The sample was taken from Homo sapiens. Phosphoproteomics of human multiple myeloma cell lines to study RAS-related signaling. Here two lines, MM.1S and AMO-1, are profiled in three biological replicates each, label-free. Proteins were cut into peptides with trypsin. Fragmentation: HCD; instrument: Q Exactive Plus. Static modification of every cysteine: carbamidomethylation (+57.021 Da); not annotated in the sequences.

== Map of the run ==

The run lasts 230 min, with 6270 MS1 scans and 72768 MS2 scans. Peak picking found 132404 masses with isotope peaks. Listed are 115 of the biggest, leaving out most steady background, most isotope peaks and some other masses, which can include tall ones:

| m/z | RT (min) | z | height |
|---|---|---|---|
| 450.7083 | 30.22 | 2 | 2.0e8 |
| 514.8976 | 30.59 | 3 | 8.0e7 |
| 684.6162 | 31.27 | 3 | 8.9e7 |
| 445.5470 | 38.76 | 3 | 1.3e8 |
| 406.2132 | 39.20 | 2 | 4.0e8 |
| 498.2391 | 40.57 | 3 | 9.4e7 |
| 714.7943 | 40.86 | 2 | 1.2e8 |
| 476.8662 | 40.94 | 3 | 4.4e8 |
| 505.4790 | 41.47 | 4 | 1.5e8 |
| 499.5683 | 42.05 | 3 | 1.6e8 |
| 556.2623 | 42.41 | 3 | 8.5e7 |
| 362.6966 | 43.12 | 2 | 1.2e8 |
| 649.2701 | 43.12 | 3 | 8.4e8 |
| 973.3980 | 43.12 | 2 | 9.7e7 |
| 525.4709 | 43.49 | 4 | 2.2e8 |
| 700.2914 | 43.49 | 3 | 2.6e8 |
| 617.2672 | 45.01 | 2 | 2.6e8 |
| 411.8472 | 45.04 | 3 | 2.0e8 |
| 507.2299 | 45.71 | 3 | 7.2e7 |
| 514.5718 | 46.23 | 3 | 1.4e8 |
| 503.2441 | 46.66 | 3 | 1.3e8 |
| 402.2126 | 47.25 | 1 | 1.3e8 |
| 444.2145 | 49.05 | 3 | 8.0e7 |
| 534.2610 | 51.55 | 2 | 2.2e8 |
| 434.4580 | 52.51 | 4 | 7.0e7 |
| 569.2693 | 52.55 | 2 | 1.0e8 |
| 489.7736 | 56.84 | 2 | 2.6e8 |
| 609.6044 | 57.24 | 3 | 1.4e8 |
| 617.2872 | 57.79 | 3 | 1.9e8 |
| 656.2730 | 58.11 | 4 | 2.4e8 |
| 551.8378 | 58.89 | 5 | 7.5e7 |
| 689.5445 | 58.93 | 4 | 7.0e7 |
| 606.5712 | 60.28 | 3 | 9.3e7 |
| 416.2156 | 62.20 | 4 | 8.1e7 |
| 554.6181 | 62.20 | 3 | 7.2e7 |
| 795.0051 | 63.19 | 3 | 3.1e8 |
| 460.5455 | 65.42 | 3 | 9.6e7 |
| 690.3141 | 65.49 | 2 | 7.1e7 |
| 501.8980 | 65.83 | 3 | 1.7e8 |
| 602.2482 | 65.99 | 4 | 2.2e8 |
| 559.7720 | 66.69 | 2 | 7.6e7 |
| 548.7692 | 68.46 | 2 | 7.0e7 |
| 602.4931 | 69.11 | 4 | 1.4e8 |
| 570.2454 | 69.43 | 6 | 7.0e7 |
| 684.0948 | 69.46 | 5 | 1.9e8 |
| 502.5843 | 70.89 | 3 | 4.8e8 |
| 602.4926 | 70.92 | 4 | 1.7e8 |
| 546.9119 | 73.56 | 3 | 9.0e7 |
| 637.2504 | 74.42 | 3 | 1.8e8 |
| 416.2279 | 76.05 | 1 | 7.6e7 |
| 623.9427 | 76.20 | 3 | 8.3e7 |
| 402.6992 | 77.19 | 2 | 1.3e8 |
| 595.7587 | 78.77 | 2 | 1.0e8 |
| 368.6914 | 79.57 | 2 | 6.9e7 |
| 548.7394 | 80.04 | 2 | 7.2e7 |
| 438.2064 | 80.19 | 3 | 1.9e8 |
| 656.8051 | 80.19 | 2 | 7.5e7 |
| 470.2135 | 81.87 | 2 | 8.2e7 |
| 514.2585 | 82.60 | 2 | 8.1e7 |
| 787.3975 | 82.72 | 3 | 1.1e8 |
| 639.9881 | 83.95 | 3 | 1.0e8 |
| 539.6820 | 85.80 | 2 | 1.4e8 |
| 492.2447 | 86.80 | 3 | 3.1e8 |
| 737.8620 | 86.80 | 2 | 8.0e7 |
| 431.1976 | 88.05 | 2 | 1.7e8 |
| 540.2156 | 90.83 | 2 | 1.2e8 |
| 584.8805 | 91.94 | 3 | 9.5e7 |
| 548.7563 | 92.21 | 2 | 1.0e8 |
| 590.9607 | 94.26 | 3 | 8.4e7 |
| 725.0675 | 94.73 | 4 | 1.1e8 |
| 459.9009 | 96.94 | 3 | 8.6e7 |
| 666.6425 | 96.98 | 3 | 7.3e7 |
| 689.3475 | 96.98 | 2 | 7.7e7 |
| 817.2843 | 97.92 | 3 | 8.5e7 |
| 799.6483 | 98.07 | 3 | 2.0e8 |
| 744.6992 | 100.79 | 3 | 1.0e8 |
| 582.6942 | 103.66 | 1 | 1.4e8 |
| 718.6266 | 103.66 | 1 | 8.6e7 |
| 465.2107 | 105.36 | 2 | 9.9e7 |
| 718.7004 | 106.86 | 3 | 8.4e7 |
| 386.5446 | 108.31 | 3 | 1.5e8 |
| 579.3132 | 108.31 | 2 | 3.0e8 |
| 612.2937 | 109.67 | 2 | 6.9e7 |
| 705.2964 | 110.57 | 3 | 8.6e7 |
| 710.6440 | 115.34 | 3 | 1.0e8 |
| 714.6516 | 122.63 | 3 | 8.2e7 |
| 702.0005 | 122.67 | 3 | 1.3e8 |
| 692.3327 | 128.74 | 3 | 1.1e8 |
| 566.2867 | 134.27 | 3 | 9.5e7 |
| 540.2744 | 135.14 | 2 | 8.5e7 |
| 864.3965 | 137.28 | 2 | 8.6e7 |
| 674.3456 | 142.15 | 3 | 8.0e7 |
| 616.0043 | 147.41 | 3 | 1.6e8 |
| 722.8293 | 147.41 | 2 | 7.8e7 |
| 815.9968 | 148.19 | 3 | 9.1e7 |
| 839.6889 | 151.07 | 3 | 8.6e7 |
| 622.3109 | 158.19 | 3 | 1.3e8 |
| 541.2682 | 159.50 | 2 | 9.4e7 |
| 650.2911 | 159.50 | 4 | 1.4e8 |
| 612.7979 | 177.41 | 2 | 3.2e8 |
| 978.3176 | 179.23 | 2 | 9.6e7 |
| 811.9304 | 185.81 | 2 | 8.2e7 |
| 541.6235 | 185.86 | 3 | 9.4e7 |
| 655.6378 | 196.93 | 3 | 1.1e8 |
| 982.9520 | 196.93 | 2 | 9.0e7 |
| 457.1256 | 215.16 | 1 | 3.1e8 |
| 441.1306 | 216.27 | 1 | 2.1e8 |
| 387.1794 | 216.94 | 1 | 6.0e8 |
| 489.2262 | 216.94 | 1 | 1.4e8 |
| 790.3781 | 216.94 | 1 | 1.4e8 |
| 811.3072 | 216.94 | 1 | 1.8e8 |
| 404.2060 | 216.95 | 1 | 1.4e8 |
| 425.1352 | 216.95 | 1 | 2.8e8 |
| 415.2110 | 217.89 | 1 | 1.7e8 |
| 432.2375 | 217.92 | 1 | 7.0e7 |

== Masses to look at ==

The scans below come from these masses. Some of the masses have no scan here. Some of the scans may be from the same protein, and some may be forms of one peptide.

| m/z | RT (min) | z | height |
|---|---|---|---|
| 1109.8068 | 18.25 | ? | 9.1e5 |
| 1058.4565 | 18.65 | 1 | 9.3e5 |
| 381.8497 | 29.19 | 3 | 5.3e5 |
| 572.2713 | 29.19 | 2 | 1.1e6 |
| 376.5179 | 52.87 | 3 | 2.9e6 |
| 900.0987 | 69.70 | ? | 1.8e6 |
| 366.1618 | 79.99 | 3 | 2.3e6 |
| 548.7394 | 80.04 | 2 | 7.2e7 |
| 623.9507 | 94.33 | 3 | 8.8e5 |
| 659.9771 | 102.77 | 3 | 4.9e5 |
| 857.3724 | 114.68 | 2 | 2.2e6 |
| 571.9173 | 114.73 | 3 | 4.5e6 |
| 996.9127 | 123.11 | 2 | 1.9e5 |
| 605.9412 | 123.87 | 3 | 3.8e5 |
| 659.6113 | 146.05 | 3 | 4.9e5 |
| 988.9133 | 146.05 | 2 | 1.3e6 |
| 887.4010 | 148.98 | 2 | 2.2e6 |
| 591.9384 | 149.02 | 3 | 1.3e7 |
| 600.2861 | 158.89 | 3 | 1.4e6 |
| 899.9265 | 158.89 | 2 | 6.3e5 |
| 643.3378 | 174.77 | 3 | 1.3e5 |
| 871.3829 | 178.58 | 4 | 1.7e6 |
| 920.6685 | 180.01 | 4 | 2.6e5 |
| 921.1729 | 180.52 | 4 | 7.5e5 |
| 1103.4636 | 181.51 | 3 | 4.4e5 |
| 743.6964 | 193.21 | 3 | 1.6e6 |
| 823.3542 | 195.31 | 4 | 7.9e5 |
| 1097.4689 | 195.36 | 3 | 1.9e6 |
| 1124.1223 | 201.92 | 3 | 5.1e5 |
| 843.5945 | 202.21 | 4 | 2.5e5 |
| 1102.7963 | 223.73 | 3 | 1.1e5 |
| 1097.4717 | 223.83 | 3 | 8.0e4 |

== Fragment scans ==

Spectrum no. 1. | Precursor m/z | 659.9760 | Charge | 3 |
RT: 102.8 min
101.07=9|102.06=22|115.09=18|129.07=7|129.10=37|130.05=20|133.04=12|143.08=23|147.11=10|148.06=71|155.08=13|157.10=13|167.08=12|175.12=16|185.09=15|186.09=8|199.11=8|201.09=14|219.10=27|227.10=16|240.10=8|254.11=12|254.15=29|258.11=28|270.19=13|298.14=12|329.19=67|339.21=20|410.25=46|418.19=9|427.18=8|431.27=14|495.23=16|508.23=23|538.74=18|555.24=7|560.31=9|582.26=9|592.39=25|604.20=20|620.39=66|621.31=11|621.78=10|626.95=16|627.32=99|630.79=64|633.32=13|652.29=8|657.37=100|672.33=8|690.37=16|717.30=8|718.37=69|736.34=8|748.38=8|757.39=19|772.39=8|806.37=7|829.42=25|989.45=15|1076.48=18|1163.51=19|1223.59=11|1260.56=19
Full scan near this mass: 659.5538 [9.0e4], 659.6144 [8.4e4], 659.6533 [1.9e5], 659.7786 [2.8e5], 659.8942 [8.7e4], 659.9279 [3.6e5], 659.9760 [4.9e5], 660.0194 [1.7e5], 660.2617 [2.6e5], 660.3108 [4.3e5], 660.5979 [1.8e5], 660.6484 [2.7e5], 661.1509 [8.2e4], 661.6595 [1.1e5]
Ions assigned:
immonium Q 101.07
immonium E 102.06
immonium C(cam) 133.04
internal PS-CO 157.10
internal PS-H2O 167.08
y1 175.12
internal PS 185.09
internal PE-CO 199.11
b3++ 219.10
internal PE 227.10
b2 270.19
y5++ 329.19
b3-H3PO4 339.21
b4-H3PO4 410.25
y3 431.27
y8++ 495.23
b4 508.23
y9++ 538.74
y4 560.31
y10++ 582.26
internal PSSCGD 604.20
b6-H3PO4 620.39
y11-H2O++ 621.78
prec-H3PO4+++ 627.32
y11++ 630.79
y5 657.37
a6 690.37
b6 718.37
y6 772.39
y7 829.42
y8 989.45
y9 1076.48
y10 1163.51
b12-H3PO4 1223.59
y11 1260.56
Top hit: RLS[Phospho]APLPSSCGDPEKQR
How sure: good
Other candidates: nothing close
Source protein: E3 ubiquitin-protein ligase RNF31 (RNF31, Q96EP0)

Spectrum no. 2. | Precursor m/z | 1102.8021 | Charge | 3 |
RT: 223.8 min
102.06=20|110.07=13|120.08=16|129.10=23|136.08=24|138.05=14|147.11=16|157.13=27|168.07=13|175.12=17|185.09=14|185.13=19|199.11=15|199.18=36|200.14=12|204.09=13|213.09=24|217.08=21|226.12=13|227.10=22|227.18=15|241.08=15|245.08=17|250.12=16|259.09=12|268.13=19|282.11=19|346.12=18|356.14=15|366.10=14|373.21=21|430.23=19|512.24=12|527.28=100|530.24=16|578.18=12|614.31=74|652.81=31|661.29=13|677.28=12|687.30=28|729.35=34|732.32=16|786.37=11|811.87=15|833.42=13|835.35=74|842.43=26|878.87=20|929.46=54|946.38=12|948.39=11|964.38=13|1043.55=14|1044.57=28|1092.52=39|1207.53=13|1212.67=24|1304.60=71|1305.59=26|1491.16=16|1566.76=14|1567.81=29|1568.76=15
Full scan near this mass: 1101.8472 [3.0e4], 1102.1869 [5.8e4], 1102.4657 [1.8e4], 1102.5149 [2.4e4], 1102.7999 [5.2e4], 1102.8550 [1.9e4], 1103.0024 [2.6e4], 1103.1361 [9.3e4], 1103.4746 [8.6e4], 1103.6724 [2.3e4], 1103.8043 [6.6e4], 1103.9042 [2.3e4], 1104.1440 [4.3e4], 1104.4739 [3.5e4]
Ions assigned:
immonium E 102.06
y1-H2O 129.10
immonium Y 136.08
y1 147.11
a2 157.13
internal SP 185.09
b2 185.13
internal PT 199.11
internal PD 213.09
internal SE 217.08
internal PE 227.10
internal EE-H2O 241.08
internal EE 259.09
internal SEE 346.12
internal PTS[Phospho] 366.10
y3 373.21
y4 430.23
b5-H2O 512.24
y5 527.28
b5 530.24
internal PTS[Phospho]PD 578.18
y6 614.31
y12++ 652.81
b6 677.28
y13-H3PO4++ 687.30
y7 729.35
y15-H3PO4++ 786.37
y15++ 835.35
y8 842.43
y16++ 878.87
y9 929.46
b9-H2O 946.38
b9 964.38
y10 1092.52
y11 1207.53
y12 1304.60
Top hit: ALSEEM[Oxidation]ADTLEEGSASPTS[Phospho]PDYSLDSPGPEK
How sure: good
Other candidates: ALSEEM[Oxidation]ADTLEEGSASPT[Phospho]SPDYSLDSPGPEK (speculative)
Source protein: SAM and SH3 domain-containing protein 3 (SASH3, O75995)

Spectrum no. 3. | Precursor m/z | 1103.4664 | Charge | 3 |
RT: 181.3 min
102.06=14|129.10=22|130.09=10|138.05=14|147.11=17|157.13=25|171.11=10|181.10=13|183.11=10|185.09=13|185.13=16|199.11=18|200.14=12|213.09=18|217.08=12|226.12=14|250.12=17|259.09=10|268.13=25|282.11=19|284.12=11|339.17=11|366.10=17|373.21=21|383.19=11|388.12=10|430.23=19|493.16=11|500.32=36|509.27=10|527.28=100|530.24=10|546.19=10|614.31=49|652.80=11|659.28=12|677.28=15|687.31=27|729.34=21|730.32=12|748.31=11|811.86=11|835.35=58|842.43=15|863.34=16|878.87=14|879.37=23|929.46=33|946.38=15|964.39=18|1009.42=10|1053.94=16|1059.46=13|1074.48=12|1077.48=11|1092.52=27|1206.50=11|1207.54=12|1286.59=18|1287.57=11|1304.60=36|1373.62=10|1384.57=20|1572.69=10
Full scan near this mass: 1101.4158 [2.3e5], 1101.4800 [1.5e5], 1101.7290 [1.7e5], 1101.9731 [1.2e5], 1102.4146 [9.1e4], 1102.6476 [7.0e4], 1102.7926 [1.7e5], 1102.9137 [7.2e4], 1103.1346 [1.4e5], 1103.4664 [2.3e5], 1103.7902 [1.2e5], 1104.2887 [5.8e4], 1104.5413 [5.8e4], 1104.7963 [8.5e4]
Ions assigned:
immonium E 102.06
y1-H2O 129.10
y1-NH3 130.09
y1 147.11
a2 157.13
internal PT-CO 171.11
internal PT-H2O 181.10
internal SP 185.09
b2 185.13
internal PT 199.11
internal PD 213.09
internal SE 217.08
internal EE 259.09
internal GPE 284.12
internal SPGP 339.17
internal PTS[Phospho] 366.10
y3 373.21
b4-H2O 383.19
y4 430.23
internal SEEM[Oxidation] 493.16
y5-H2O 509.27
y5 527.28
b5 530.24
y6 614.31
y12++ 652.80
b6-H2O 659.28
b6 677.28
y7 729.34
b7 748.31
y15++ 835.35
y8 842.43
b8 863.34
y16++ 878.87
y16++ isotope 879.37
y9 929.46
b9-H2O 946.38
b9 964.39
b10-H2O 1059.46
b10 1077.48
y10 1092.52
y11 1207.54
y12-H2O 1286.59
y12-NH3 1287.57
y12 1304.60
y13-H3PO4 1373.62
Top hit: ALSEEM[Oxidation]ADTLEEGSASPTS[Phospho]PDYSLDSPGPEK selected as M+2
How sure: good
Other candidates: nothing close
Source protein: SAM and SH3 domain-containing protein 3 (SASH3, O75995)

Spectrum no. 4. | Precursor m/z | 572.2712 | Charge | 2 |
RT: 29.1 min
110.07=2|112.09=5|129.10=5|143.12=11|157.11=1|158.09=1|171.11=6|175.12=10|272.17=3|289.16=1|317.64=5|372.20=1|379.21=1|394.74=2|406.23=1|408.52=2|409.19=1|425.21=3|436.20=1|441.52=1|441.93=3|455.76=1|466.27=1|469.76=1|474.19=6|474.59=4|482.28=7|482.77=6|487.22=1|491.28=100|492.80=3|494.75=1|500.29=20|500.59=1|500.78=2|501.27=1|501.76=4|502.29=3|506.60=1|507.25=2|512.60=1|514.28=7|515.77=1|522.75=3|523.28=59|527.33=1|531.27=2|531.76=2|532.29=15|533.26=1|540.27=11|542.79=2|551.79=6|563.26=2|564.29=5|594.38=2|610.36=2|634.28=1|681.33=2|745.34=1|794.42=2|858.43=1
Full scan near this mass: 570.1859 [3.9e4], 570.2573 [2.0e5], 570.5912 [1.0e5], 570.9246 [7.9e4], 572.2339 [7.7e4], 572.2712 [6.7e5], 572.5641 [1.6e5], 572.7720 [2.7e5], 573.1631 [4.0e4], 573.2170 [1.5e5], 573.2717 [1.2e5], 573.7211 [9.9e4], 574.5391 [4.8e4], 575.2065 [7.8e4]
Ions assigned:
immonium R-NH3 112.09
a2 143.12
y1-H2O 157.11
y1-NH3 158.09
b2 171.11
y1 175.12
y2 289.16
y3-CH4SO 372.20
b7-H3PO4++ 379.21
y3 436.20
y7++ 487.22
prec-H3PO4++ 523.28
b5 527.33
prec-CH4SO++ 540.27
prec-H2O++ 563.26
b6-H3PO4 610.36
Top hit: AVISRT[Phospho]M[Oxidation]NR
How sure: good
Other candidates: AVIS[Phospho]RTM[Oxidation]NR (speculative)
Source protein: SAM and SH3 domain-containing protein 3 (SASH3, O75995)

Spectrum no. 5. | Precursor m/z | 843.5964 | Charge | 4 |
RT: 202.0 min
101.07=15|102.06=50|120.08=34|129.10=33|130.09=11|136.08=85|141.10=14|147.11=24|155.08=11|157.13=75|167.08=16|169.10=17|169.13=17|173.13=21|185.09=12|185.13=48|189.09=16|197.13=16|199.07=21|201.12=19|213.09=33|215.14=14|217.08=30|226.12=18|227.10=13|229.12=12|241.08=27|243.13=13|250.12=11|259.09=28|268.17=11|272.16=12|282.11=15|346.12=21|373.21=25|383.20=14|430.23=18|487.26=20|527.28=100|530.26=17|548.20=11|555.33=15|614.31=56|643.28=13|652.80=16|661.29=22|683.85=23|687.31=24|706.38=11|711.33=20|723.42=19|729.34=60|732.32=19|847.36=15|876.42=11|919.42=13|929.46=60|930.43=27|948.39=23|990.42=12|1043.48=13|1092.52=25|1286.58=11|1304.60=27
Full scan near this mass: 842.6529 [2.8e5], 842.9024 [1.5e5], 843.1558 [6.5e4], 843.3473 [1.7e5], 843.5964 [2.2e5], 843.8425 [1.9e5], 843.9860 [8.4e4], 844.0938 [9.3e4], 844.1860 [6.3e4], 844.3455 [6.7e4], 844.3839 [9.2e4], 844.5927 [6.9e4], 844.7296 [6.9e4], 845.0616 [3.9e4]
Ions assigned:
immonium E 102.06
y1-H2O 129.10
y1-NH3 130.09
immonium Y 136.08
y1 147.11
internal PG 155.08
a2 157.13
internal SP-H2O 167.08
internal LS-CO 173.13
internal SP 185.09
b2 185.13
internal SE-CO 189.09
internal TL-H2O 197.13
internal SE-H2O 199.07
internal LS 201.12
internal PD 213.09
internal TL 215.14
internal SE 217.08
internal PE 227.10
internal LD 229.12
internal EE-H2O 241.08
internal LE 243.13
internal EE 259.09
b3 272.16
internal SEE 346.12
y3 373.21
b4-H2O 383.20
y4 430.23
y5 527.28
y6 614.31
b6-H2O 643.28
y12++ 652.80
b6 661.29
y13-H3PO4++ 687.31
y7-H2O 711.33
y7 729.34
y9 929.46
b9 948.39
b10-H2O 1043.48
y10 1092.52
y12 1304.60
Top hit: ALSEEMADTLEEGSAS[Phospho]PTS[Phospho]PDYSLDSPGPEK selected as M+1
How sure: fair
Other candidates: ALSEEMADTLEEGS[Phospho]ASPTS[Phospho]PDYSLDSPGPEK selected as M+1 (speculative)
Source protein: SAM and SH3 domain-containing protein 3 (SASH3, O75995)

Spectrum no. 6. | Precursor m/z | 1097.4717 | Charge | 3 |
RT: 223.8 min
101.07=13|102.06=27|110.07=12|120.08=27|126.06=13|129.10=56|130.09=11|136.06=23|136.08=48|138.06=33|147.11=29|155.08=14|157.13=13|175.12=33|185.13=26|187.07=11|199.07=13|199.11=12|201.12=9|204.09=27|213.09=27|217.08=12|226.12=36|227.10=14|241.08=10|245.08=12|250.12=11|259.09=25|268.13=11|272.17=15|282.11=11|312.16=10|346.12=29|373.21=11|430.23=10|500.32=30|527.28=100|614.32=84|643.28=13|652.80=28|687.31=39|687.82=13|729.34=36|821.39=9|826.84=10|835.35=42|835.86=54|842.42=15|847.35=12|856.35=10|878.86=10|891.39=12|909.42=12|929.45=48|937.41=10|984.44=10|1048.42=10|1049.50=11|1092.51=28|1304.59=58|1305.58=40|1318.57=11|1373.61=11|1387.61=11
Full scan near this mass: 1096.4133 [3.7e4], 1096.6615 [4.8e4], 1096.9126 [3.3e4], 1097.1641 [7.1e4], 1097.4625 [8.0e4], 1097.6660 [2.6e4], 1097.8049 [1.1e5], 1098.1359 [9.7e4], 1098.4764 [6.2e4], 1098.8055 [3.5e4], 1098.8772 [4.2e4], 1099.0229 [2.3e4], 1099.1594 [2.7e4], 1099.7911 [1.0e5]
Against scan 2, this peptide measures about 15.99 Da lighter. Recurring here: scan 2's y7, y8, y9, y10, y12, y12++, y15++ and y16++.
Ions assigned:
immonium E 102.06
y1-H2O 129.10
y1-NH3 130.09
immonium Y 136.08
y1 147.11
internal PG 155.08
a2 157.13
b2 185.13
internal AD 187.07
internal SE-H2O 199.07
internal PT 199.11
internal LS 201.12
internal PD 213.09
internal SE 217.08
internal PE 227.10
internal EE-H2O 241.08
internal EE 259.09
internal SEE 346.12
y3 373.21
y4 430.23
y5 527.28
y6 614.32
b6-H2O 643.28
y12++ 652.80
y13-H3PO4++ 687.31
y7 729.34
y15-NH3++ 826.84
y15++ 835.35
y15++ isotope 835.86
y8 842.42
b8 847.35
y16++ 878.86
y9 929.45
y19-H3PO4++ 937.41
y10 1092.51
y12 1304.59
y13-H3PO4 1373.61
Top hit: ALSEEMADTLEEGSASPTS[Phospho]PDYSLDSPGPEK
How sure: good
Other candidates: nothing close
Source protein: SAM and SH3 domain-containing protein 3 (SASH3, O75995)

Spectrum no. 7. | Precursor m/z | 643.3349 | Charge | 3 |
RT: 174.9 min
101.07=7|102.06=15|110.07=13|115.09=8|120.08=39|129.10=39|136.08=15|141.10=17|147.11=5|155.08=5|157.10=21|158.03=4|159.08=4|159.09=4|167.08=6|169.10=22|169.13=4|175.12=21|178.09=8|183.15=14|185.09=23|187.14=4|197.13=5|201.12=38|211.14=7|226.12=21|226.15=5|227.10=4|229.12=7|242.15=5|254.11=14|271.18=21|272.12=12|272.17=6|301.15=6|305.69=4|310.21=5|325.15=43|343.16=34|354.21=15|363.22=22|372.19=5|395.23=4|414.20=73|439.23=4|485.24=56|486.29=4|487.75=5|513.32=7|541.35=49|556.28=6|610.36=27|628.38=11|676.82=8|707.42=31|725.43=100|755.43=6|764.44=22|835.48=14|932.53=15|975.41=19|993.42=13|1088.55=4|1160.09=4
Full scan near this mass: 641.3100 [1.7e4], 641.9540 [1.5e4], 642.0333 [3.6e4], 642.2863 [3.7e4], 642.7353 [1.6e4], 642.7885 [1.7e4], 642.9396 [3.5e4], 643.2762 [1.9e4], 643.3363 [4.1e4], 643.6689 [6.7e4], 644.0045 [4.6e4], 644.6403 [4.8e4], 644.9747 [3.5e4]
Ions assigned:
y1 175.12
a2 201.12
b2 229.12
y5++ 271.18
y6-H2O++ 305.69
internal PVL 310.21
y7-H2O++ 354.21
y7++ 363.22
internal PSPI 395.23
y5 541.35
y6-H2O 610.36
y6 628.38
y7-H2O 707.42
y7 725.43
b9-H2O 975.41
b9 993.42
Top hit: DLSTS[Phospho]PKPSPIPSPVLGR
How sure: tentative
Other candidates: DLS[Phospho]TSPKPSPIPSPVLGR (speculative); DLST[Phospho]SPKPSPIPSPVLGR (speculative); DLSTSPKPS[Phospho]PIPSPVLGR (speculative)
Source protein: EH domain-binding protein 1 (EHBP1, Q8NDI1)

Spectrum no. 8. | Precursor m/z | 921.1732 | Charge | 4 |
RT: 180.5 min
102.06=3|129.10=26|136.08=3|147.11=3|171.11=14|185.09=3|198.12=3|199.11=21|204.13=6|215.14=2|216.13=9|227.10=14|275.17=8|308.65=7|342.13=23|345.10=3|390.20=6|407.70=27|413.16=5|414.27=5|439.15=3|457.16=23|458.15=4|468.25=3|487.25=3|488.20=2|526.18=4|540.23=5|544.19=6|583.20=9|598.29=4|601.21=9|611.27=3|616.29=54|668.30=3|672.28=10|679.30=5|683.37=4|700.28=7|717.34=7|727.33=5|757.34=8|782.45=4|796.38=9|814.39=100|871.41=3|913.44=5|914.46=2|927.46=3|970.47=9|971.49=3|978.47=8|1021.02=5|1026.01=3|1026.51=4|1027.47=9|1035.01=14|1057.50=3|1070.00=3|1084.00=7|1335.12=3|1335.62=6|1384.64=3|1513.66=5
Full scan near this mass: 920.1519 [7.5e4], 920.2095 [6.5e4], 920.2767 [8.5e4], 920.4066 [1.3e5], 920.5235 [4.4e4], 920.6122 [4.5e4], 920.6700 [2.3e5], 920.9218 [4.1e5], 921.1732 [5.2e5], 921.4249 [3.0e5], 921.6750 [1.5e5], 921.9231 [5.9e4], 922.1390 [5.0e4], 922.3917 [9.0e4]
Ions assigned:
immonium E 102.06
y1-H2O 129.10
y1 147.11
internal PS 185.09
b2-H2O 198.12
b2-NH3 199.11
y2 204.13
b2 216.13
internal PE 227.10
y3 275.17
y6++ 308.65
internal PED 342.13
internal DDN 345.10
y4 390.20
y8++ 407.70
internal PEDA 413.16
internal PEDD 457.16
internal PSSPV 468.25
b5 487.25
internal PTPED 540.23
internal PEDDS 544.19
y6-H2O 598.29
internal PEDDSG 601.21
internal PTPEDA 611.27
y6 616.29
b7 683.37
y7 717.34
y15++ 757.34
b8 782.45
y8-H2O 796.38
y8 814.39
b18-H3PO4++ 978.47
b18++ 1027.47
b19-H3PO4++ 1035.01
b19++ 1084.00
b25-H3PO4++ 1335.12
b12 1335.62
b26-H3PO4++ 1384.64
y15 1513.66
Top hit: SKPSSPVVS[Phospho]EKEFNLDDNIPEDDSGVPTPEDAGK selected as M+2
How sure: firm
Other candidates: nothing close
Source protein: SAM and SH3 domain-containing protein 3 (SASH3, O75995)

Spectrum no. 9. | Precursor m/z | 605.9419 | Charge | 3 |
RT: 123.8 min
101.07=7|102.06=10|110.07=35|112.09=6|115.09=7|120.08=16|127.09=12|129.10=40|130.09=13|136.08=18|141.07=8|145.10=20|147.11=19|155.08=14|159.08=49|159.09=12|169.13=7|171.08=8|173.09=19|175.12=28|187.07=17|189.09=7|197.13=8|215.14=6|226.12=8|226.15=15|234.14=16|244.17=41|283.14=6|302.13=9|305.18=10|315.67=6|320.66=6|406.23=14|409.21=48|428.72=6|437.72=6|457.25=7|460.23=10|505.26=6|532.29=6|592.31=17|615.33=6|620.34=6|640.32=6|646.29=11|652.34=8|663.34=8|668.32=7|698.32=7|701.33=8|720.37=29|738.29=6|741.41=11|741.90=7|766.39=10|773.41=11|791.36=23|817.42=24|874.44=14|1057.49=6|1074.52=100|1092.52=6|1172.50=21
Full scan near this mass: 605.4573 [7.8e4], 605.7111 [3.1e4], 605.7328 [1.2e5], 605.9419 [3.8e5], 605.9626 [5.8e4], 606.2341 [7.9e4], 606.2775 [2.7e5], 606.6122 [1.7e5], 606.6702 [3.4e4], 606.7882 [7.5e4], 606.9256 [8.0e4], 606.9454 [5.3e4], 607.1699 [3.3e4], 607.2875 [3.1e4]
Ions assigned:
immonium H 110.07
y1-H2O 129.10
y1-NH3 130.09
y1 147.11
a2 159.08
immonium W 159.09
b2 187.07
internal PGA 226.12
y2 234.14
internal GPGA 283.14
y3 305.18
y4 406.23
y8++ 409.21
y9-H2O++ 428.72
y9++ 437.72
y5 592.31
b7-H3PO4 646.29
y6 663.34
y14-H3PO4++ 668.32
y7 720.37
y16-H3PO4++ 766.39
y8 817.42
y9 874.44
Top hit: DAPVHGS[Phospho]PTGPGAWTASK
How sure: firm
Other candidates: nothing close
Source protein: Programmed cell death protein 2-like (PDCD2L, Q9BRP1)

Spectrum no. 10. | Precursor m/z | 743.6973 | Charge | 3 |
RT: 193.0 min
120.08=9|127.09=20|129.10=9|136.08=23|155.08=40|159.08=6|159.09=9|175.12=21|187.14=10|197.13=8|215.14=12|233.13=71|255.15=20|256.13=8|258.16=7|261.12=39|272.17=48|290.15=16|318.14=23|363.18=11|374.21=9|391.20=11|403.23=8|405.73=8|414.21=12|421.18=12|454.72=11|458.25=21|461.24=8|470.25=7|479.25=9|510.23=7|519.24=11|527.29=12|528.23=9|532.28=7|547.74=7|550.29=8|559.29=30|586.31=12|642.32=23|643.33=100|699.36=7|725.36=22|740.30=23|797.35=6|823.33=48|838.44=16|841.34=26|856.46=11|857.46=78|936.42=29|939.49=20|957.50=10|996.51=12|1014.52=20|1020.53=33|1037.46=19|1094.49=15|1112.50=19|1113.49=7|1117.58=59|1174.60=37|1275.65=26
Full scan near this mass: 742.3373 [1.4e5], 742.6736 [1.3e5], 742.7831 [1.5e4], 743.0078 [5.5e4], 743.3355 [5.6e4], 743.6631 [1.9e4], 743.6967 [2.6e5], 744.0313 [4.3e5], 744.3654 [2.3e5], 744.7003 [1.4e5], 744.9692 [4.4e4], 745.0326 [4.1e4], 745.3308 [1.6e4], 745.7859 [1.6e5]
Ions assigned:
internal GP-CO 127.09
immonium Y 136.08
internal GP 155.08
internal TG 159.08
immonium W 159.09
y1 175.12
internal TI-CO 187.14
internal TI-H2O 197.13
internal TI 215.14
internal PY-CO 233.13
y2-NH3 255.15
internal TGP 256.13
b2 258.16
internal PY 261.12
y2 272.17
internal GPY 318.14
internal PYL 374.21
b4-H3PO4 414.21
b7++ 421.18
y3 458.25
b9-H3PO4++ 479.25
b9-H2O++ 519.24
b5-H3PO4 527.29
b10-H2O++ 547.74
y9-H2O++ 550.29
y9++ 559.29
y4 586.31
b6-H3PO4 642.32
y5 643.33
b6 740.30
b7-H2O 823.33
b7 841.34
b8-H3PO4 856.46
y7 857.46
b8-H2O 936.42
b9-H3PO4 957.50
b10-H3PO4 1014.52
y8 1020.53
b9-H2O 1037.46
b10-H2O 1094.49
b10 1112.50
y9 1117.58
y10 1174.60
y11 1275.65
Top hit: RTS[Phospho]SLDTITGPYLTGQWPR
How sure: tentative
Other candidates: RTSS[Phospho]LDTITGPYLTGQWPR (tentative)
Source protein: Glucocorticoid-induced transcript 1 protein (GLCCI1, Q86VQ1)

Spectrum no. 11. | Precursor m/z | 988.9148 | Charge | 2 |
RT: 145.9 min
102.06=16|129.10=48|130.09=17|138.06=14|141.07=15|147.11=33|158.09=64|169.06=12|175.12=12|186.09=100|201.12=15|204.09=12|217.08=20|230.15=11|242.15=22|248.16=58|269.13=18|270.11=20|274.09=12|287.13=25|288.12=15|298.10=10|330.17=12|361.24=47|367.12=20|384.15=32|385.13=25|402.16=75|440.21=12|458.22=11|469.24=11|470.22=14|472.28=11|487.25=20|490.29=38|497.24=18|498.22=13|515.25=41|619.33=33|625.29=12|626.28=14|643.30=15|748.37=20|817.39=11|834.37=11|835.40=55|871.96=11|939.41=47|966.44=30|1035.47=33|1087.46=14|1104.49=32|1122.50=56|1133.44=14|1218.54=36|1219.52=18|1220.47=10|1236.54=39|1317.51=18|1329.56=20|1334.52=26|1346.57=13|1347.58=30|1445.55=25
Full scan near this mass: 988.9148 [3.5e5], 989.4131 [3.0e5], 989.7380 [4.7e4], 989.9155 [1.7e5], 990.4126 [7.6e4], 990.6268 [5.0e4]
Ions assigned:
immonium E 102.06
y1-H2O 129.10
y1-NH3 130.09
y1 147.11
a2 158.09
b2-NH3 169.06
b2 186.09
internal TD 217.08
y2-H2O 230.15
internal LQ 242.15
y2 248.16
b3-H2O 269.13
b3-NH3 270.11
b3 287.13
internal ATD 288.12
internal TDL 330.17
y3 361.24
b4-H2O 384.15
b4-NH3 385.13
b4 402.16
internal TDLQ 458.22
y4-H2O 472.28
a5 487.25
y4 490.29
b5-H2O 497.24
b5-NH3 498.22
b5 515.25
y5 619.33
b6-H2O 625.29
b6-NH3 626.28
b6 643.30
y6 748.37
y7-H2O 817.39
y7 835.40
y8 966.44
y9-H3PO4 1035.47
y10-H3PO4 1122.50
y9 1133.44
y10 1220.47
y11-H3PO4 1236.54
y11 1334.52
y12-NH3 1445.55
Top hit: NATDLQNSS[Phospho]MSEEELTK
How sure: good
Other candidates: nothing close
Source protein: Peroxisomal biogenesis factor 19 (PEX19, P40855)

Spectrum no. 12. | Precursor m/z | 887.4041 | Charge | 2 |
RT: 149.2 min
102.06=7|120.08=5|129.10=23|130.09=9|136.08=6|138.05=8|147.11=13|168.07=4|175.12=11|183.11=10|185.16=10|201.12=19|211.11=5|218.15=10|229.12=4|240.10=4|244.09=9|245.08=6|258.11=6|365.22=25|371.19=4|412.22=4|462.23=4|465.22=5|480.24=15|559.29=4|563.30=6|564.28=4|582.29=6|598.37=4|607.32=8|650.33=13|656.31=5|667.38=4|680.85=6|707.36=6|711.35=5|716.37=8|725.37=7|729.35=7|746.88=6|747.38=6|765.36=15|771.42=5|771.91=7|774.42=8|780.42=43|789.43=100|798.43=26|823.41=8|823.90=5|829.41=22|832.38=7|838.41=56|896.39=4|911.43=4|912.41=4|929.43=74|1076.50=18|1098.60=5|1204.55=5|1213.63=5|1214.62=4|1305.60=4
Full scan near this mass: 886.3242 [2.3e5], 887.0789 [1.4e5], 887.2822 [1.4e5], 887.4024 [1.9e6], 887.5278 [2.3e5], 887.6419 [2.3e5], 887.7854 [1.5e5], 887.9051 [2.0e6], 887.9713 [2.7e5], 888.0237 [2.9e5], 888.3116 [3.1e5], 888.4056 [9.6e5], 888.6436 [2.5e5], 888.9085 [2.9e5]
Ions assigned:
immonium F 120.08
y1-H2O 129.10
y1-NH3 130.09
y1 147.11
b2-H2O 183.11
b2 201.12
y2 218.15
y3 365.22
y4-H2O 462.23
y4 480.24
b5 598.37
b11-H3PO4++ 656.31
b13-H3PO4++ 765.36
prec-H3PO4++ 838.41
Top hit: LSLQRSS[Phospho]S[Phospho]FKDFAK
How sure: fair
Other candidates: LSLQRS[Phospho]SS[Phospho]FKDFAK (speculative); LSLQRS[Phospho]S[Phospho]SFKDFAK (speculative)
Source protein: SAM and SH3 domain-containing protein 3 (SASH3, O75995)

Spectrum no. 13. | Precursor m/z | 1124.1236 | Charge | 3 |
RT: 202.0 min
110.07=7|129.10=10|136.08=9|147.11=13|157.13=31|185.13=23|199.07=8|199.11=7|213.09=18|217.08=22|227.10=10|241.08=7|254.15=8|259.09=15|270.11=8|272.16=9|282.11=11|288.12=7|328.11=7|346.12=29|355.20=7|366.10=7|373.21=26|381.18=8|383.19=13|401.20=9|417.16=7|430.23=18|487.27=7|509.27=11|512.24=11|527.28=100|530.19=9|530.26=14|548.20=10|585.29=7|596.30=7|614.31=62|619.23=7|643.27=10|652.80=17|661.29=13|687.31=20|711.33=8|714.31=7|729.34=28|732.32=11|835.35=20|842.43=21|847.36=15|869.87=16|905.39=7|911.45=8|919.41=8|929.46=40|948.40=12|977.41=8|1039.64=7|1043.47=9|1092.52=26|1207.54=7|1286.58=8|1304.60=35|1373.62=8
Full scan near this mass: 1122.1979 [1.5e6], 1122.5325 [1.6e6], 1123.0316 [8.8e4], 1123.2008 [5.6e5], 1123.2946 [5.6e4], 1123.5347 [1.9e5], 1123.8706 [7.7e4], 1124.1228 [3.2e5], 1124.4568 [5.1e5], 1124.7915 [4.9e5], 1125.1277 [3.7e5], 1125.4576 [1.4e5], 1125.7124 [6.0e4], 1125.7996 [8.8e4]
Compared with scan 6, the neutral mass is about 79.96 Da heavier. Shared peaks include scan 6's y6, y7, y8, y9, y10, y12, y12++ and y15++.
Ions assigned:
y1-H2O 129.10
immonium Y 136.08
y1 147.11
a2 157.13
b2 185.13
internal SE-H2O 199.07
internal PT 199.11
internal PD 213.09
internal SE 217.08
internal PE 227.10
internal EE-H2O 241.08
b3-H2O 254.15
internal EE 259.09
internal ADT-H2O 270.11
b3 272.16
internal ADT 288.12
internal SEE-H2O 328.11
internal SEE 346.12
y3-H2O 355.20
internal S[Phospho]PT 366.10
y3 373.21
internal PGPE 381.18
b4-H2O 383.19
b4 401.20
y4 430.23
y5-H2O 509.27
b5-H2O 512.24
y5 527.28
y6-H2O 596.30
y6 614.31
b6-H2O 643.27
y12++ 652.80
b6 661.29
y13-H3PO4++ 687.31
y7-H2O 711.33
b7-H2O 714.31
y7 729.34
b7 732.32
y15++ 835.35
y8 842.43
y16-H3PO4++ 869.87
y17-H3PO4++ 905.39
y9-H2O 911.45
y9 929.46
b9 948.40
y19-H3PO4++ 977.41
b10-H2O 1043.47
y10 1092.52
y11 1207.54
y12-H2O 1286.58
y12 1304.60
y13-H3PO4 1373.62
Top hit: ALSEEMADTLEEGSAS[Phospho]PTS[Phospho]PDYSLDSPGPEK
How sure: good
Other candidates: nothing close
Source protein: SAM and SH3 domain-containing protein 3 (SASH3, O75995)

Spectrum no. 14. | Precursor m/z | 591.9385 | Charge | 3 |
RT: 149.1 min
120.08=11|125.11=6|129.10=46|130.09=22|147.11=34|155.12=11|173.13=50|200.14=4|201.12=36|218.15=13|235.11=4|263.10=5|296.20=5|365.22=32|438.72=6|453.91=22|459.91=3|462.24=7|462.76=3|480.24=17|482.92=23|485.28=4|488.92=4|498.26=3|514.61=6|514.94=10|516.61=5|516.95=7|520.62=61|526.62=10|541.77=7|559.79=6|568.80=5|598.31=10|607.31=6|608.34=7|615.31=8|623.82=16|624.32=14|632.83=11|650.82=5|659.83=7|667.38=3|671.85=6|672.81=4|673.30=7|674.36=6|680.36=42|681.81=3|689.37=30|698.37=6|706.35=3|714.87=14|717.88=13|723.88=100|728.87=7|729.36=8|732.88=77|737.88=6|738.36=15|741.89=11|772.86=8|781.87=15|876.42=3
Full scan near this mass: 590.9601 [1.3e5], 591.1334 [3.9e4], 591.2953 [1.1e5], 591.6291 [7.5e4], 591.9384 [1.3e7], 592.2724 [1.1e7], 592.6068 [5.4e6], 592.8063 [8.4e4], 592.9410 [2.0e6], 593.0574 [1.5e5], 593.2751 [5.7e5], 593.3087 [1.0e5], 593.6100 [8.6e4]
Ions assigned:
immonium F 120.08
y1-H2O 129.10
y1-NH3 130.09
y1 147.11
a2 173.13
y2-H2O 200.14
b2 201.12
y2 218.15
b3-H2O 296.20
y3 365.22
y4-H2O 462.24
y4 480.24
internal SLQR 485.28
y5 608.34
b6-H2O 667.38
y11-H3PO4++ 681.81
y12-H3PO4++ 738.36
y13-H3PO4++ 781.87
Top hit: LSLQRSS[Phospho]S[Phospho]FKDFAK
How sure: tentative
Other candidates: LSLQRS[Phospho]SS[Phospho]FKDFAK (speculative); LSLQRS[Phospho]S[Phospho]SFKDFAK (speculative)
Source protein: SAM and SH3 domain-containing protein 3 (SASH3, O75995)

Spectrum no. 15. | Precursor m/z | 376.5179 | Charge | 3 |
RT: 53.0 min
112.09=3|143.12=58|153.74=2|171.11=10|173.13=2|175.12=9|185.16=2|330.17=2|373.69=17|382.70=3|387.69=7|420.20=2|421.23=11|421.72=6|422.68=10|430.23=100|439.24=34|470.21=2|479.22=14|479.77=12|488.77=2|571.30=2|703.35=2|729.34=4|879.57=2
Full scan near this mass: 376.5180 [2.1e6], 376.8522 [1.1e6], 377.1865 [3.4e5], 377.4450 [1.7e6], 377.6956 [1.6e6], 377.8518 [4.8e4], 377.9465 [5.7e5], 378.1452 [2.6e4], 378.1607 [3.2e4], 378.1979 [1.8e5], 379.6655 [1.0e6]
Against scan 4, the neutral mass is about 16.00 Da lighter. The peaks in common include that scan's b2 and y1. Moved by the same mass, divided by the ion's charge: that scan's y3 to 420.20, y7++ to 479.22.
Ions assigned:
immonium R-NH3 112.09
a2 143.12
b2 171.11
y1 175.12
y5-H3PO4++ 330.17
y6-H3PO4++ 373.69
y3 420.20
y6++ 422.68
y7-H3PO4++ 430.23
y7-H2O++ 470.21
y7++ 479.22
y8-H3PO4++ 479.77
Top hit: AVISRT[Phospho]MNR
How sure: fair
Other candidates: AVIS[Phospho]RTMNR (speculative)
Source protein: SAM and SH3 domain-containing protein 3 (SASH3, O75995)

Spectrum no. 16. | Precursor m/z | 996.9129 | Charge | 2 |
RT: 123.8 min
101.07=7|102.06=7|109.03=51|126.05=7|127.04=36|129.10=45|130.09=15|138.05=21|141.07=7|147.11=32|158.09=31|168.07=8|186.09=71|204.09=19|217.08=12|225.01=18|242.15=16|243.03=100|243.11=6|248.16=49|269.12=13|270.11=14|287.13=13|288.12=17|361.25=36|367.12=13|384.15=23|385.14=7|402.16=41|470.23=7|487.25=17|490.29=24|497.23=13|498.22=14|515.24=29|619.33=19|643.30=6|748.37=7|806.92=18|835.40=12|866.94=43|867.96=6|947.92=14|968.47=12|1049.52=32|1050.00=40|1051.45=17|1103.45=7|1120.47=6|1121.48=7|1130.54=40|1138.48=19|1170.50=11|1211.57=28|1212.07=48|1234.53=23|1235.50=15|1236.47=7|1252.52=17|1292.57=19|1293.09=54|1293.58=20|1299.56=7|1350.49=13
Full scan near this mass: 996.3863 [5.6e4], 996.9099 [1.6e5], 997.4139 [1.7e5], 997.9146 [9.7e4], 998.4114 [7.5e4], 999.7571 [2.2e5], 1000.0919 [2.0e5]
Compared with scan 11, the neutral mass is about 16.00 Da heavier. The peaks in common include scan 11's b6, y1, y2, y3, y4, y5, y6 and y7. Shifted by that mass: scan 11's y10 to 1236.47, y11 to 1350.49.
Ions assigned:
immonium Q 101.07
immonium E 102.06
y1-H2O 129.10
y1-NH3 130.09
y1 147.11
a2 158.09
b2 186.09
y2 248.16
b3-H2O 269.12
b3-NH3 270.11
b3 287.13
internal ATD 288.12
y3 361.25
b4-H2O 384.15
b4-NH3 385.14
b4 402.16
a5 487.25
y4 490.29
b5-H2O 497.23
b5-NH3 498.22
b5 515.24
y5 619.33
b6 643.30
y6 748.37
y7 835.40
prec-H3PO4++ 947.92
y9-H3PO4 1051.45
y10-H3PO4 1138.48
y10 1236.47
y11-H3PO4 1252.52
y11 1350.49
Top hit: NATDLQNSS[Phospho]M[Oxidation]SEEELTK
How sure: fair
Other candidates: NATDLQNS[Phospho]SM[Oxidation]SEEELTK (speculative); NATDLQNSSM[Oxidation]S[Phospho]EEELTK (speculative)
Source protein: Peroxisomal biogenesis factor 19 (PEX19, P40855)

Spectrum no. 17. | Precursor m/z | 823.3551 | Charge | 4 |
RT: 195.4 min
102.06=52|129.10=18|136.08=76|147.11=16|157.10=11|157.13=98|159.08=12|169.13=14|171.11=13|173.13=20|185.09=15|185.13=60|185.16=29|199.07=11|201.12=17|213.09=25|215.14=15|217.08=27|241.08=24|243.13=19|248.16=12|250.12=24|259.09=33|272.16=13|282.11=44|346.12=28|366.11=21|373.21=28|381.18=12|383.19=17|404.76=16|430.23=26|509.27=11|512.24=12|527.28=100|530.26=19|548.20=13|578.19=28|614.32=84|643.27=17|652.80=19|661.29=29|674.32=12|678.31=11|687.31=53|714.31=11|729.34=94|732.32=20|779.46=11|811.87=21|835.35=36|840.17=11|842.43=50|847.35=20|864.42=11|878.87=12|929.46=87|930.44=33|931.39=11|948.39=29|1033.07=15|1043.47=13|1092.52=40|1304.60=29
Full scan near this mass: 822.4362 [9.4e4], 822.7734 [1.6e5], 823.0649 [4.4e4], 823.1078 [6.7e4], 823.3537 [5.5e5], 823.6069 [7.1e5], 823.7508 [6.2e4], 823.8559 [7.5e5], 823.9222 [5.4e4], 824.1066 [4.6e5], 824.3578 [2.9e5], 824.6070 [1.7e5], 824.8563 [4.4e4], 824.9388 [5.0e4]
Same neutral mass as scan 6, in a different charge state, but 28 min earlier. The peaks in common include scan 6's y7, y8, y9, y10, y12, y12++, y15++ and y16++.
Ions assigned:
immonium E 102.06
y1-H2O 129.10
immonium Y 136.08
y1 147.11
internal SP-CO 157.10
a2 157.13
internal SA 159.08
internal LS-CO 173.13
internal SP 185.09
b2 185.13
internal SE-H2O 199.07
internal LS 201.12
internal PD 213.09
internal TL 215.14
internal SE 217.08
internal EE-H2O 241.08
internal LE 243.13
internal EE 259.09
b3 272.16
internal SEE 346.12
internal PTS[Phospho] 366.11
y3 373.21
internal PGPE 381.18
b4-H2O 383.19
y4 430.23
y5-H2O 509.27
b5-H2O 512.24
y5 527.28
internal PTS[Phospho]PD 578.19
y6 614.32
y12++ 652.80
b6 661.29
y13-H3PO4++ 687.31
b7-H2O 714.31
y7 729.34
b7 732.32
y15++ 835.35
y8 842.43
b8 847.35
y16++ 878.87
y9 929.46
b9 948.39
b10-H2O 1043.47
y10 1092.52
y12 1304.60
Top hit: ALSEEMADTLEEGSASPTS[Phospho]PDYSLDSPGPEK
How sure: good
Other candidates: nothing close
Source protein: SAM and SH3 domain-containing protein 3 (SASH3, O75995)

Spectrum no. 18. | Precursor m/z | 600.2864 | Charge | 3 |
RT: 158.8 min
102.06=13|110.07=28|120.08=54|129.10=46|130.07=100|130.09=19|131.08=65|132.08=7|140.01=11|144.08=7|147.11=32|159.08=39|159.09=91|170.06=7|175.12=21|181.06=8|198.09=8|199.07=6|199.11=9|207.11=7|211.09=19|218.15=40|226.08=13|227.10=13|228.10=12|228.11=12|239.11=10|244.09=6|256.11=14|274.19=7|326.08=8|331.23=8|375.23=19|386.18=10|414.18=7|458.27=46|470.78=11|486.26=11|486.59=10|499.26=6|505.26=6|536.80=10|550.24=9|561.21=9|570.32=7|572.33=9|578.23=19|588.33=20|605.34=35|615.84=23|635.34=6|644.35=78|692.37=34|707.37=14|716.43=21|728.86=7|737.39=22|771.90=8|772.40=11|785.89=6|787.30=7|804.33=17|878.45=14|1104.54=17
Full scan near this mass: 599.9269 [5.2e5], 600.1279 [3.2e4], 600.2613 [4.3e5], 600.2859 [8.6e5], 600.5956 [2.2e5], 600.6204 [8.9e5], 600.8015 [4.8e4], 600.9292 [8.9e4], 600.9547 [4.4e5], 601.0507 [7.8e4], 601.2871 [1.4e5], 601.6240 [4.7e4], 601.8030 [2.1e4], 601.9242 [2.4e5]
Ions assigned:
immonium E 102.06
y1-H2O 129.10
y1-NH3 130.09
a2 131.08
y1 147.11
b2 159.08
immonium W 159.09
y2 218.15
b3-H3PO4 228.10
internal DQ 244.09
b3 326.08
y3 331.23
b4-H3PO4 414.18
y9++ 536.80
y5-H2O 570.32
y5 588.33
y11++ 615.84
y12-H2O++ 635.34
y12++ 644.35
y6 716.43
y13++ 737.39
y14-H3PO4++ 771.90
y14-H3PO4++ isotope 772.40
Top hit: SAS[Phospho]WGSADQLKEQIAK
How sure: good
Other candidates: nothing close
Source protein: Glucocorticoid-induced transcript 1 protein (GLCCI1, Q86VQ1)

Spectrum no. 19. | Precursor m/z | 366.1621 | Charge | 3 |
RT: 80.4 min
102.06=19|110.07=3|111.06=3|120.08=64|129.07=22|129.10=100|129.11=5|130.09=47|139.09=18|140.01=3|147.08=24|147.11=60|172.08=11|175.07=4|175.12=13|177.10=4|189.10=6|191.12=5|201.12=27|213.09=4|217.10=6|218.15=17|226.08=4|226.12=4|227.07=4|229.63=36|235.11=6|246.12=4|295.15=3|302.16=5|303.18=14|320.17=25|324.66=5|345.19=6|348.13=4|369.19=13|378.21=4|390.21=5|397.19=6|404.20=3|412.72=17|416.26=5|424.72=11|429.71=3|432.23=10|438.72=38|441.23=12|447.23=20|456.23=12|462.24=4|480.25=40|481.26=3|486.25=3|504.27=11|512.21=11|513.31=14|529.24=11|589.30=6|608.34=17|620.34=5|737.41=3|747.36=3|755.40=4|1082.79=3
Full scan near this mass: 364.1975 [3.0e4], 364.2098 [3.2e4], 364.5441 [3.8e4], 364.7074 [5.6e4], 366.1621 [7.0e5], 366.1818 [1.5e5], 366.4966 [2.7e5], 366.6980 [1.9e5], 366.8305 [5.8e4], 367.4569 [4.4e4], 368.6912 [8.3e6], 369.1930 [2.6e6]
Ions assigned:
immonium F 120.08
y1-H2O 129.10
y1-NH3 130.09
a2 147.08
y1 147.11
b2 175.07
y2-NH3 201.12
y2 218.15
y6++ 378.21
y7-H3PO4++ 412.72
y8-H3PO4++ 456.23
y4-H2O 462.24
y4 480.25
y5 608.34
y6 755.40
Top hit: SSS[Phospho]FKDFAK
How sure: firm
Other candidates: nothing close
Source protein: SAM and SH3 domain-containing protein 3 (SASH3, O75995)

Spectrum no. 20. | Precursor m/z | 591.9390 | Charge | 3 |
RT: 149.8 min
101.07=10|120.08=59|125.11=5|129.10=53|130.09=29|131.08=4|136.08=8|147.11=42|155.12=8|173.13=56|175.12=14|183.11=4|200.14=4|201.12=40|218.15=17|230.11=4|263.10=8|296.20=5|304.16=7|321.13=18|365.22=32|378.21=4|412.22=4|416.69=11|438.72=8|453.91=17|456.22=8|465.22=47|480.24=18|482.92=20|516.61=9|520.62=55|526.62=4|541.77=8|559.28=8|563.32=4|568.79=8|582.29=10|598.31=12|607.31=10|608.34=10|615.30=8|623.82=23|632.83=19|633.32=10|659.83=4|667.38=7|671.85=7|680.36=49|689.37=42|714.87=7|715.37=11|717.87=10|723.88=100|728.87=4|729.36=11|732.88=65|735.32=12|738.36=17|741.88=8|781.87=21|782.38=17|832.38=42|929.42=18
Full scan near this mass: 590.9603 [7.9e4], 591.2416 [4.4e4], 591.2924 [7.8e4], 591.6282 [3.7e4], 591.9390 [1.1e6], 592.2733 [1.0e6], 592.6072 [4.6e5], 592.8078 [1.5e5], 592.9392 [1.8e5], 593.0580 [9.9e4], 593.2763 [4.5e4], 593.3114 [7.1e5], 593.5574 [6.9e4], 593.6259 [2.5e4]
Ions assigned:
immonium Q 101.07
immonium F 120.08
y1-H2O 129.10
y1-NH3 130.09
y1 147.11
a2 173.13
y3++ 183.11
y2-H2O 200.14
b2 201.12
y2 218.15
b3-H2O 296.20
y3 365.22
y6++ 378.21
y4 480.24
prec-H3PO4+++ 559.28
y5 608.34
b6-H3PO4 667.38
y12-H3PO4++ 738.36
y13-H3PO4++ 781.87
Top hit: LSLQRS[Phospho]SS[Phospho]FKDFAK
How sure: tentative
Other candidates: LSLQRSS[Phospho]S[Phospho]FKDFAK (tentative); LSLQRS[Phospho]S[Phospho]SFKDFAK (speculative)
Source protein: SAM and SH3 domain-containing protein 3 (SASH3, O75995)

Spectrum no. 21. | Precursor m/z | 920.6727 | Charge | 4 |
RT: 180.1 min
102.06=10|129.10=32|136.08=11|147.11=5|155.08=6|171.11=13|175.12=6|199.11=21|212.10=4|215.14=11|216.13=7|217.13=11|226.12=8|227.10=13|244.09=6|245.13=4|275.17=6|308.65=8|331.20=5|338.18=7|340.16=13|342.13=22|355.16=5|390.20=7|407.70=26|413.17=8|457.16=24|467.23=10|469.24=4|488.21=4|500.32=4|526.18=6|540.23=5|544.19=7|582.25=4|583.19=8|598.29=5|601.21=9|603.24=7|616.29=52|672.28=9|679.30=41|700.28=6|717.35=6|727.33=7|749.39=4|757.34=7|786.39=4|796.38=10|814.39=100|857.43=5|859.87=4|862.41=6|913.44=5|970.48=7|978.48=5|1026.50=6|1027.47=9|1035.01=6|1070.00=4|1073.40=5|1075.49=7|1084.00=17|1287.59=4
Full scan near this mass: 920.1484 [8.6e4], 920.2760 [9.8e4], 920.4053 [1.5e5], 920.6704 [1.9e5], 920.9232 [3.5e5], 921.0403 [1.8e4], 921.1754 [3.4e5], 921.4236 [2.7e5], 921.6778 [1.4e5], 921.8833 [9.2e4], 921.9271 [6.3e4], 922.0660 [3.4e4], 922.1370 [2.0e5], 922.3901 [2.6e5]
Ions assigned:
immonium E 102.06
y1-H2O 129.10
y1 147.11
b2-NH3 199.11
b2 216.13
internal PE 227.10
internal DAG 244.09
y3 275.17
y6++ 308.65
internal PED 342.13
y4 390.20
y8++ 407.70
internal PEDA 413.17
internal PEDD 457.16
b5-H3PO4 469.24
internal PTPED 540.23
internal PEDDS 544.19
y6-H2O 598.29
internal PEDDSG 601.21
y6 616.29
y7 717.35
y15++ 757.34
y8-H2O 796.38
y8 814.39
b8 862.41
y10 970.48
b18-H3PO4++ 978.48
b18++ 1027.47
b19-H3PO4++ 1035.01
b19-NH3++ 1075.49
b19++ 1084.00
Top hit: SKPSS[Phospho]PVVSEKEFNLDDNIPEDDSGVPTPEDAGK
How sure: fair
Other candidates: SKPS[Phospho]SPVVSEKEFNLDDNIPEDDSGVPTPEDAGK (speculative)
Source protein: SAM and SH3 domain-containing protein 3 (SASH3, O75995)

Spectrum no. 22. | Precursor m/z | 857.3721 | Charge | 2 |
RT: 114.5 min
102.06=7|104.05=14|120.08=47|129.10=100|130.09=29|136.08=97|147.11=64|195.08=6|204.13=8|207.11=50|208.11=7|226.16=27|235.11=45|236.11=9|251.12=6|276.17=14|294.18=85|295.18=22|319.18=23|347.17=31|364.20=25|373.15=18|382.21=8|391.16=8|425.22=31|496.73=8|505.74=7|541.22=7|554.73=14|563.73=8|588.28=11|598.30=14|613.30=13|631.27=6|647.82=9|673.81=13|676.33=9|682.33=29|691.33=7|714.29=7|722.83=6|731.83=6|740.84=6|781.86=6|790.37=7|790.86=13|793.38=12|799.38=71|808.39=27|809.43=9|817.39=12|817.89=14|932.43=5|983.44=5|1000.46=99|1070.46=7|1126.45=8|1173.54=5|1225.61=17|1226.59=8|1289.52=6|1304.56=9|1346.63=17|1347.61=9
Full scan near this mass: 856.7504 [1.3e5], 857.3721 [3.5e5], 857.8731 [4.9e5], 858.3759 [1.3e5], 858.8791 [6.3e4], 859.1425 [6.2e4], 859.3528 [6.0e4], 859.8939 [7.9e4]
Ions assigned:
immonium M 104.05
immonium F 120.08
y1-H2O 129.10
y1-NH3 130.09
immonium Y 136.08
y1 147.11
a2 207.11
internal PK 226.16
b2 235.11
y2-H2O 276.17
y2 294.18
b4-H3PO4 391.16
y3 425.22
b10-H2O++ 554.73
b10++ 563.73
y4 588.28
y10++ 613.30
y11-H3PO4++ 647.82
y12-H3PO4++ 691.33
b6 714.29
prec-H3PO4++ 808.39
y8 1000.46
b10 1126.45
y10 1225.61
b11 1289.52
Top hit: YASS[Phospho]PKPNNSYMFK
How sure: good
Other candidates: nothing close
Source protein: Glucocorticoid-induced transcript 1 protein (GLCCI1, Q86VQ1)

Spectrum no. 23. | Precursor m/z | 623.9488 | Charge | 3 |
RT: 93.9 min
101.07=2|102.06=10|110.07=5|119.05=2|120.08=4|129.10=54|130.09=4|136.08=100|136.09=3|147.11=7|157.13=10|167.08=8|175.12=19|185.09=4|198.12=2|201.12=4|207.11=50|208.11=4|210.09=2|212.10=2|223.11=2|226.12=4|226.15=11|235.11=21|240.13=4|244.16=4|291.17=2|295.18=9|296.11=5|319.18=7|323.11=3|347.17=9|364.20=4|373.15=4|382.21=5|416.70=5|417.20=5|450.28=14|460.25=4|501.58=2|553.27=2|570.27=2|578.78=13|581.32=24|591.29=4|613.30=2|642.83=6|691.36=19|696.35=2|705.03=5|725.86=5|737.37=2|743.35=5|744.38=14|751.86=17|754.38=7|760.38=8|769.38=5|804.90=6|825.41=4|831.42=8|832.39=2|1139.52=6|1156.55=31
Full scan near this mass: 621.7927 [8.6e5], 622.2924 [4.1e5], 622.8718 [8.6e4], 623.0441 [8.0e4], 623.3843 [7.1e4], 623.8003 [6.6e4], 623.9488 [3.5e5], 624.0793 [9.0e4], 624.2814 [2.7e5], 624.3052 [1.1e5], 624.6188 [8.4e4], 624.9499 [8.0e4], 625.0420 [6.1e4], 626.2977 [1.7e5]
Relative to scan 22, the neutral mass is about 156.09 Da heavier. The peaks in common include scan 22's b2. Shifted by that mass, divided by the ion's charge: scan 22's y2 to 450.28 (y3 here), y3 to 581.32 (y4 here), y4 to 744.38 (y5 here), y8 to 1156.55 (y9 here), y10++ to 691.36 (y11++ here).
Ions assigned:
immonium F 120.08
immonium Y 136.08
y1 175.12
a2 207.11
internal PN 212.10
internal PK 226.15
b2 235.11
y4++ 291.17
y3 450.28
y9-NH3++ 570.27
y9++ 578.78
y4 581.32
prec-H3PO4+++ 591.29
y10++ 642.83
y11++ 691.36
y12-H3PO4++ 725.86
y5 744.38
y13-H3PO4++ 769.38
y14-H3PO4++ 804.90
y6 831.42
y9-NH3 1139.52
y9 1156.55
Top hit: YASS[Phospho]PKPNNSYMFKR
How sure: firm
Other candidates: nothing close
Source protein: Glucocorticoid-induced transcript 1 protein (GLCCI1, Q86VQ1)

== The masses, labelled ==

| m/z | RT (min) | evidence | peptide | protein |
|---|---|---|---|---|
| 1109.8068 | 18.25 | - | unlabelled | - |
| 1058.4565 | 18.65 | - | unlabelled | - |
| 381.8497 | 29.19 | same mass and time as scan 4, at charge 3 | AVISRT[Phospho]M[Oxidation]NR (site uncertain) | SASH3 |
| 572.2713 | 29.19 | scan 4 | AVISRT[Phospho]M[Oxidation]NR (site uncertain) | SASH3 |
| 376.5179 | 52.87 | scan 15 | AVISRT[Phospho]MNR (site uncertain) | SASH3 |
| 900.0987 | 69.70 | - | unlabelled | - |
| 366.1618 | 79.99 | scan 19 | SSS[Phospho]FKDFAK | SASH3 |
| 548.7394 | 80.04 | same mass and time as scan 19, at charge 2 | SSS[Phospho]FKDFAK | SASH3 |
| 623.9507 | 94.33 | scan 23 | YASS[Phospho]PKPNNSYMFKR | GLCCI1 |
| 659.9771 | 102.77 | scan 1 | RLS[Phospho]APLPSSCGDPEKQR | RNF31 |
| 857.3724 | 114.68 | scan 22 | YASS[Phospho]PKPNNSYMFK | GLCCI1 |
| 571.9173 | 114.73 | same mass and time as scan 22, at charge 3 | YASS[Phospho]PKPNNSYMFK | GLCCI1 |
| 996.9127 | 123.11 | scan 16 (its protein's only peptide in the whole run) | NATDLQNSS[Phospho]M[Oxidation]SEEELTK (site uncertain) | PEX19 (rests on one peptide) |
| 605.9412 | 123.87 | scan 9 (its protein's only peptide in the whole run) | DAPVHGS[Phospho]PTGPGAWTASK | PDCD2L (rests on one peptide) |
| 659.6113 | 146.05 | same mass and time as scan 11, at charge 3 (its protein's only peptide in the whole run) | NATDLQNSS[Phospho]MSEEELTK | PEX19 (rests on one peptide) |
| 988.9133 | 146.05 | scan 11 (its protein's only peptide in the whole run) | NATDLQNSS[Phospho]MSEEELTK | PEX19 (rests on one peptide) |
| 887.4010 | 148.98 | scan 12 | LSLQRSS[Phospho]S[Phospho]FKDFAK (site uncertain) | SASH3 |
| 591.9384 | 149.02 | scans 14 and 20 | LSLQRSS[Phospho]S[Phospho]FKDFAK (site uncertain) | SASH3 |
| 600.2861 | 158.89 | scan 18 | SAS[Phospho]WGSADQLKEQIAK | GLCCI1 |
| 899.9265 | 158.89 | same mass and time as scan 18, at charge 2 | SAS[Phospho]WGSADQLKEQIAK | GLCCI1 |
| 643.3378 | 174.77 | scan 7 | DLSTS[Phospho]PKPSPIPSPVLGR (site uncertain) | EHBP1 |
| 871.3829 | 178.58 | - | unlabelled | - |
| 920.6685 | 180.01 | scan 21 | SKPSS[Phospho]PVVSEKEFNLDDNIPEDDSGVPTPEDAGK (site uncertain) | SASH3 |
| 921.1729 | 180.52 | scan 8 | SKPSSPVVS[Phospho]EKEFNLDDNIPEDDSGVPTPEDAGK selected as M+2 | SASH3 |
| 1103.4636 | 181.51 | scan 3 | ALSEEM[Oxidation]ADTLEEGSASPTS[Phospho]PDYSLDSPGPEK selected as M+2 | SASH3 |
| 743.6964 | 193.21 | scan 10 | RTS[Phospho]SLDTITGPYLTGQWPR (site uncertain) | GLCCI1 |
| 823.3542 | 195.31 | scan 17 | ALSEEMADTLEEGSASPTS[Phospho]PDYSLDSPGPEK | SASH3 |
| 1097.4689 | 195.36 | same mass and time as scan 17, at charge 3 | ALSEEMADTLEEGSASPTS[Phospho]PDYSLDSPGPEK | SASH3 |
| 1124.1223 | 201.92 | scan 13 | ALSEEMADTLEEGSAS[Phospho]PTS[Phospho]PDYSLDSPGPEK | SASH3 |
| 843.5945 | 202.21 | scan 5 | ALSEEMADTLEEGSAS[Phospho]PTS[Phospho]PDYSLDSPGPEK selected as M+1 (site uncertain) | SASH3 |
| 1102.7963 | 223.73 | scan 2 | ALSEEM[Oxidation]ADTLEEGSASPTS[Phospho]PDYSLDSPGPEK (site uncertain) | SASH3 |
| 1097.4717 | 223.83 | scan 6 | ALSEEMADTLEEGSASPTS[Phospho]PDYSLDSPGPEK | SASH3 |

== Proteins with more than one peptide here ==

- Scans 2, 3, 4, 5, 6, 8, 12, 13, 14, 15, 17, 19, 20 and 21: 5 peptides of SAM and SH3 domain-containing protein 3 (SASH3, O75995). These scans cover residues 20-67, 78-86 and 95-125 of its 380 residues.
- Scans 10, 18, 22 and 23: 4 peptides of Glucocorticoid-induced transcript 1 protein (GLCCI1, Q86VQ1). These scans cover residues 169-187, 221-236 and 403-417 of its 547 residues.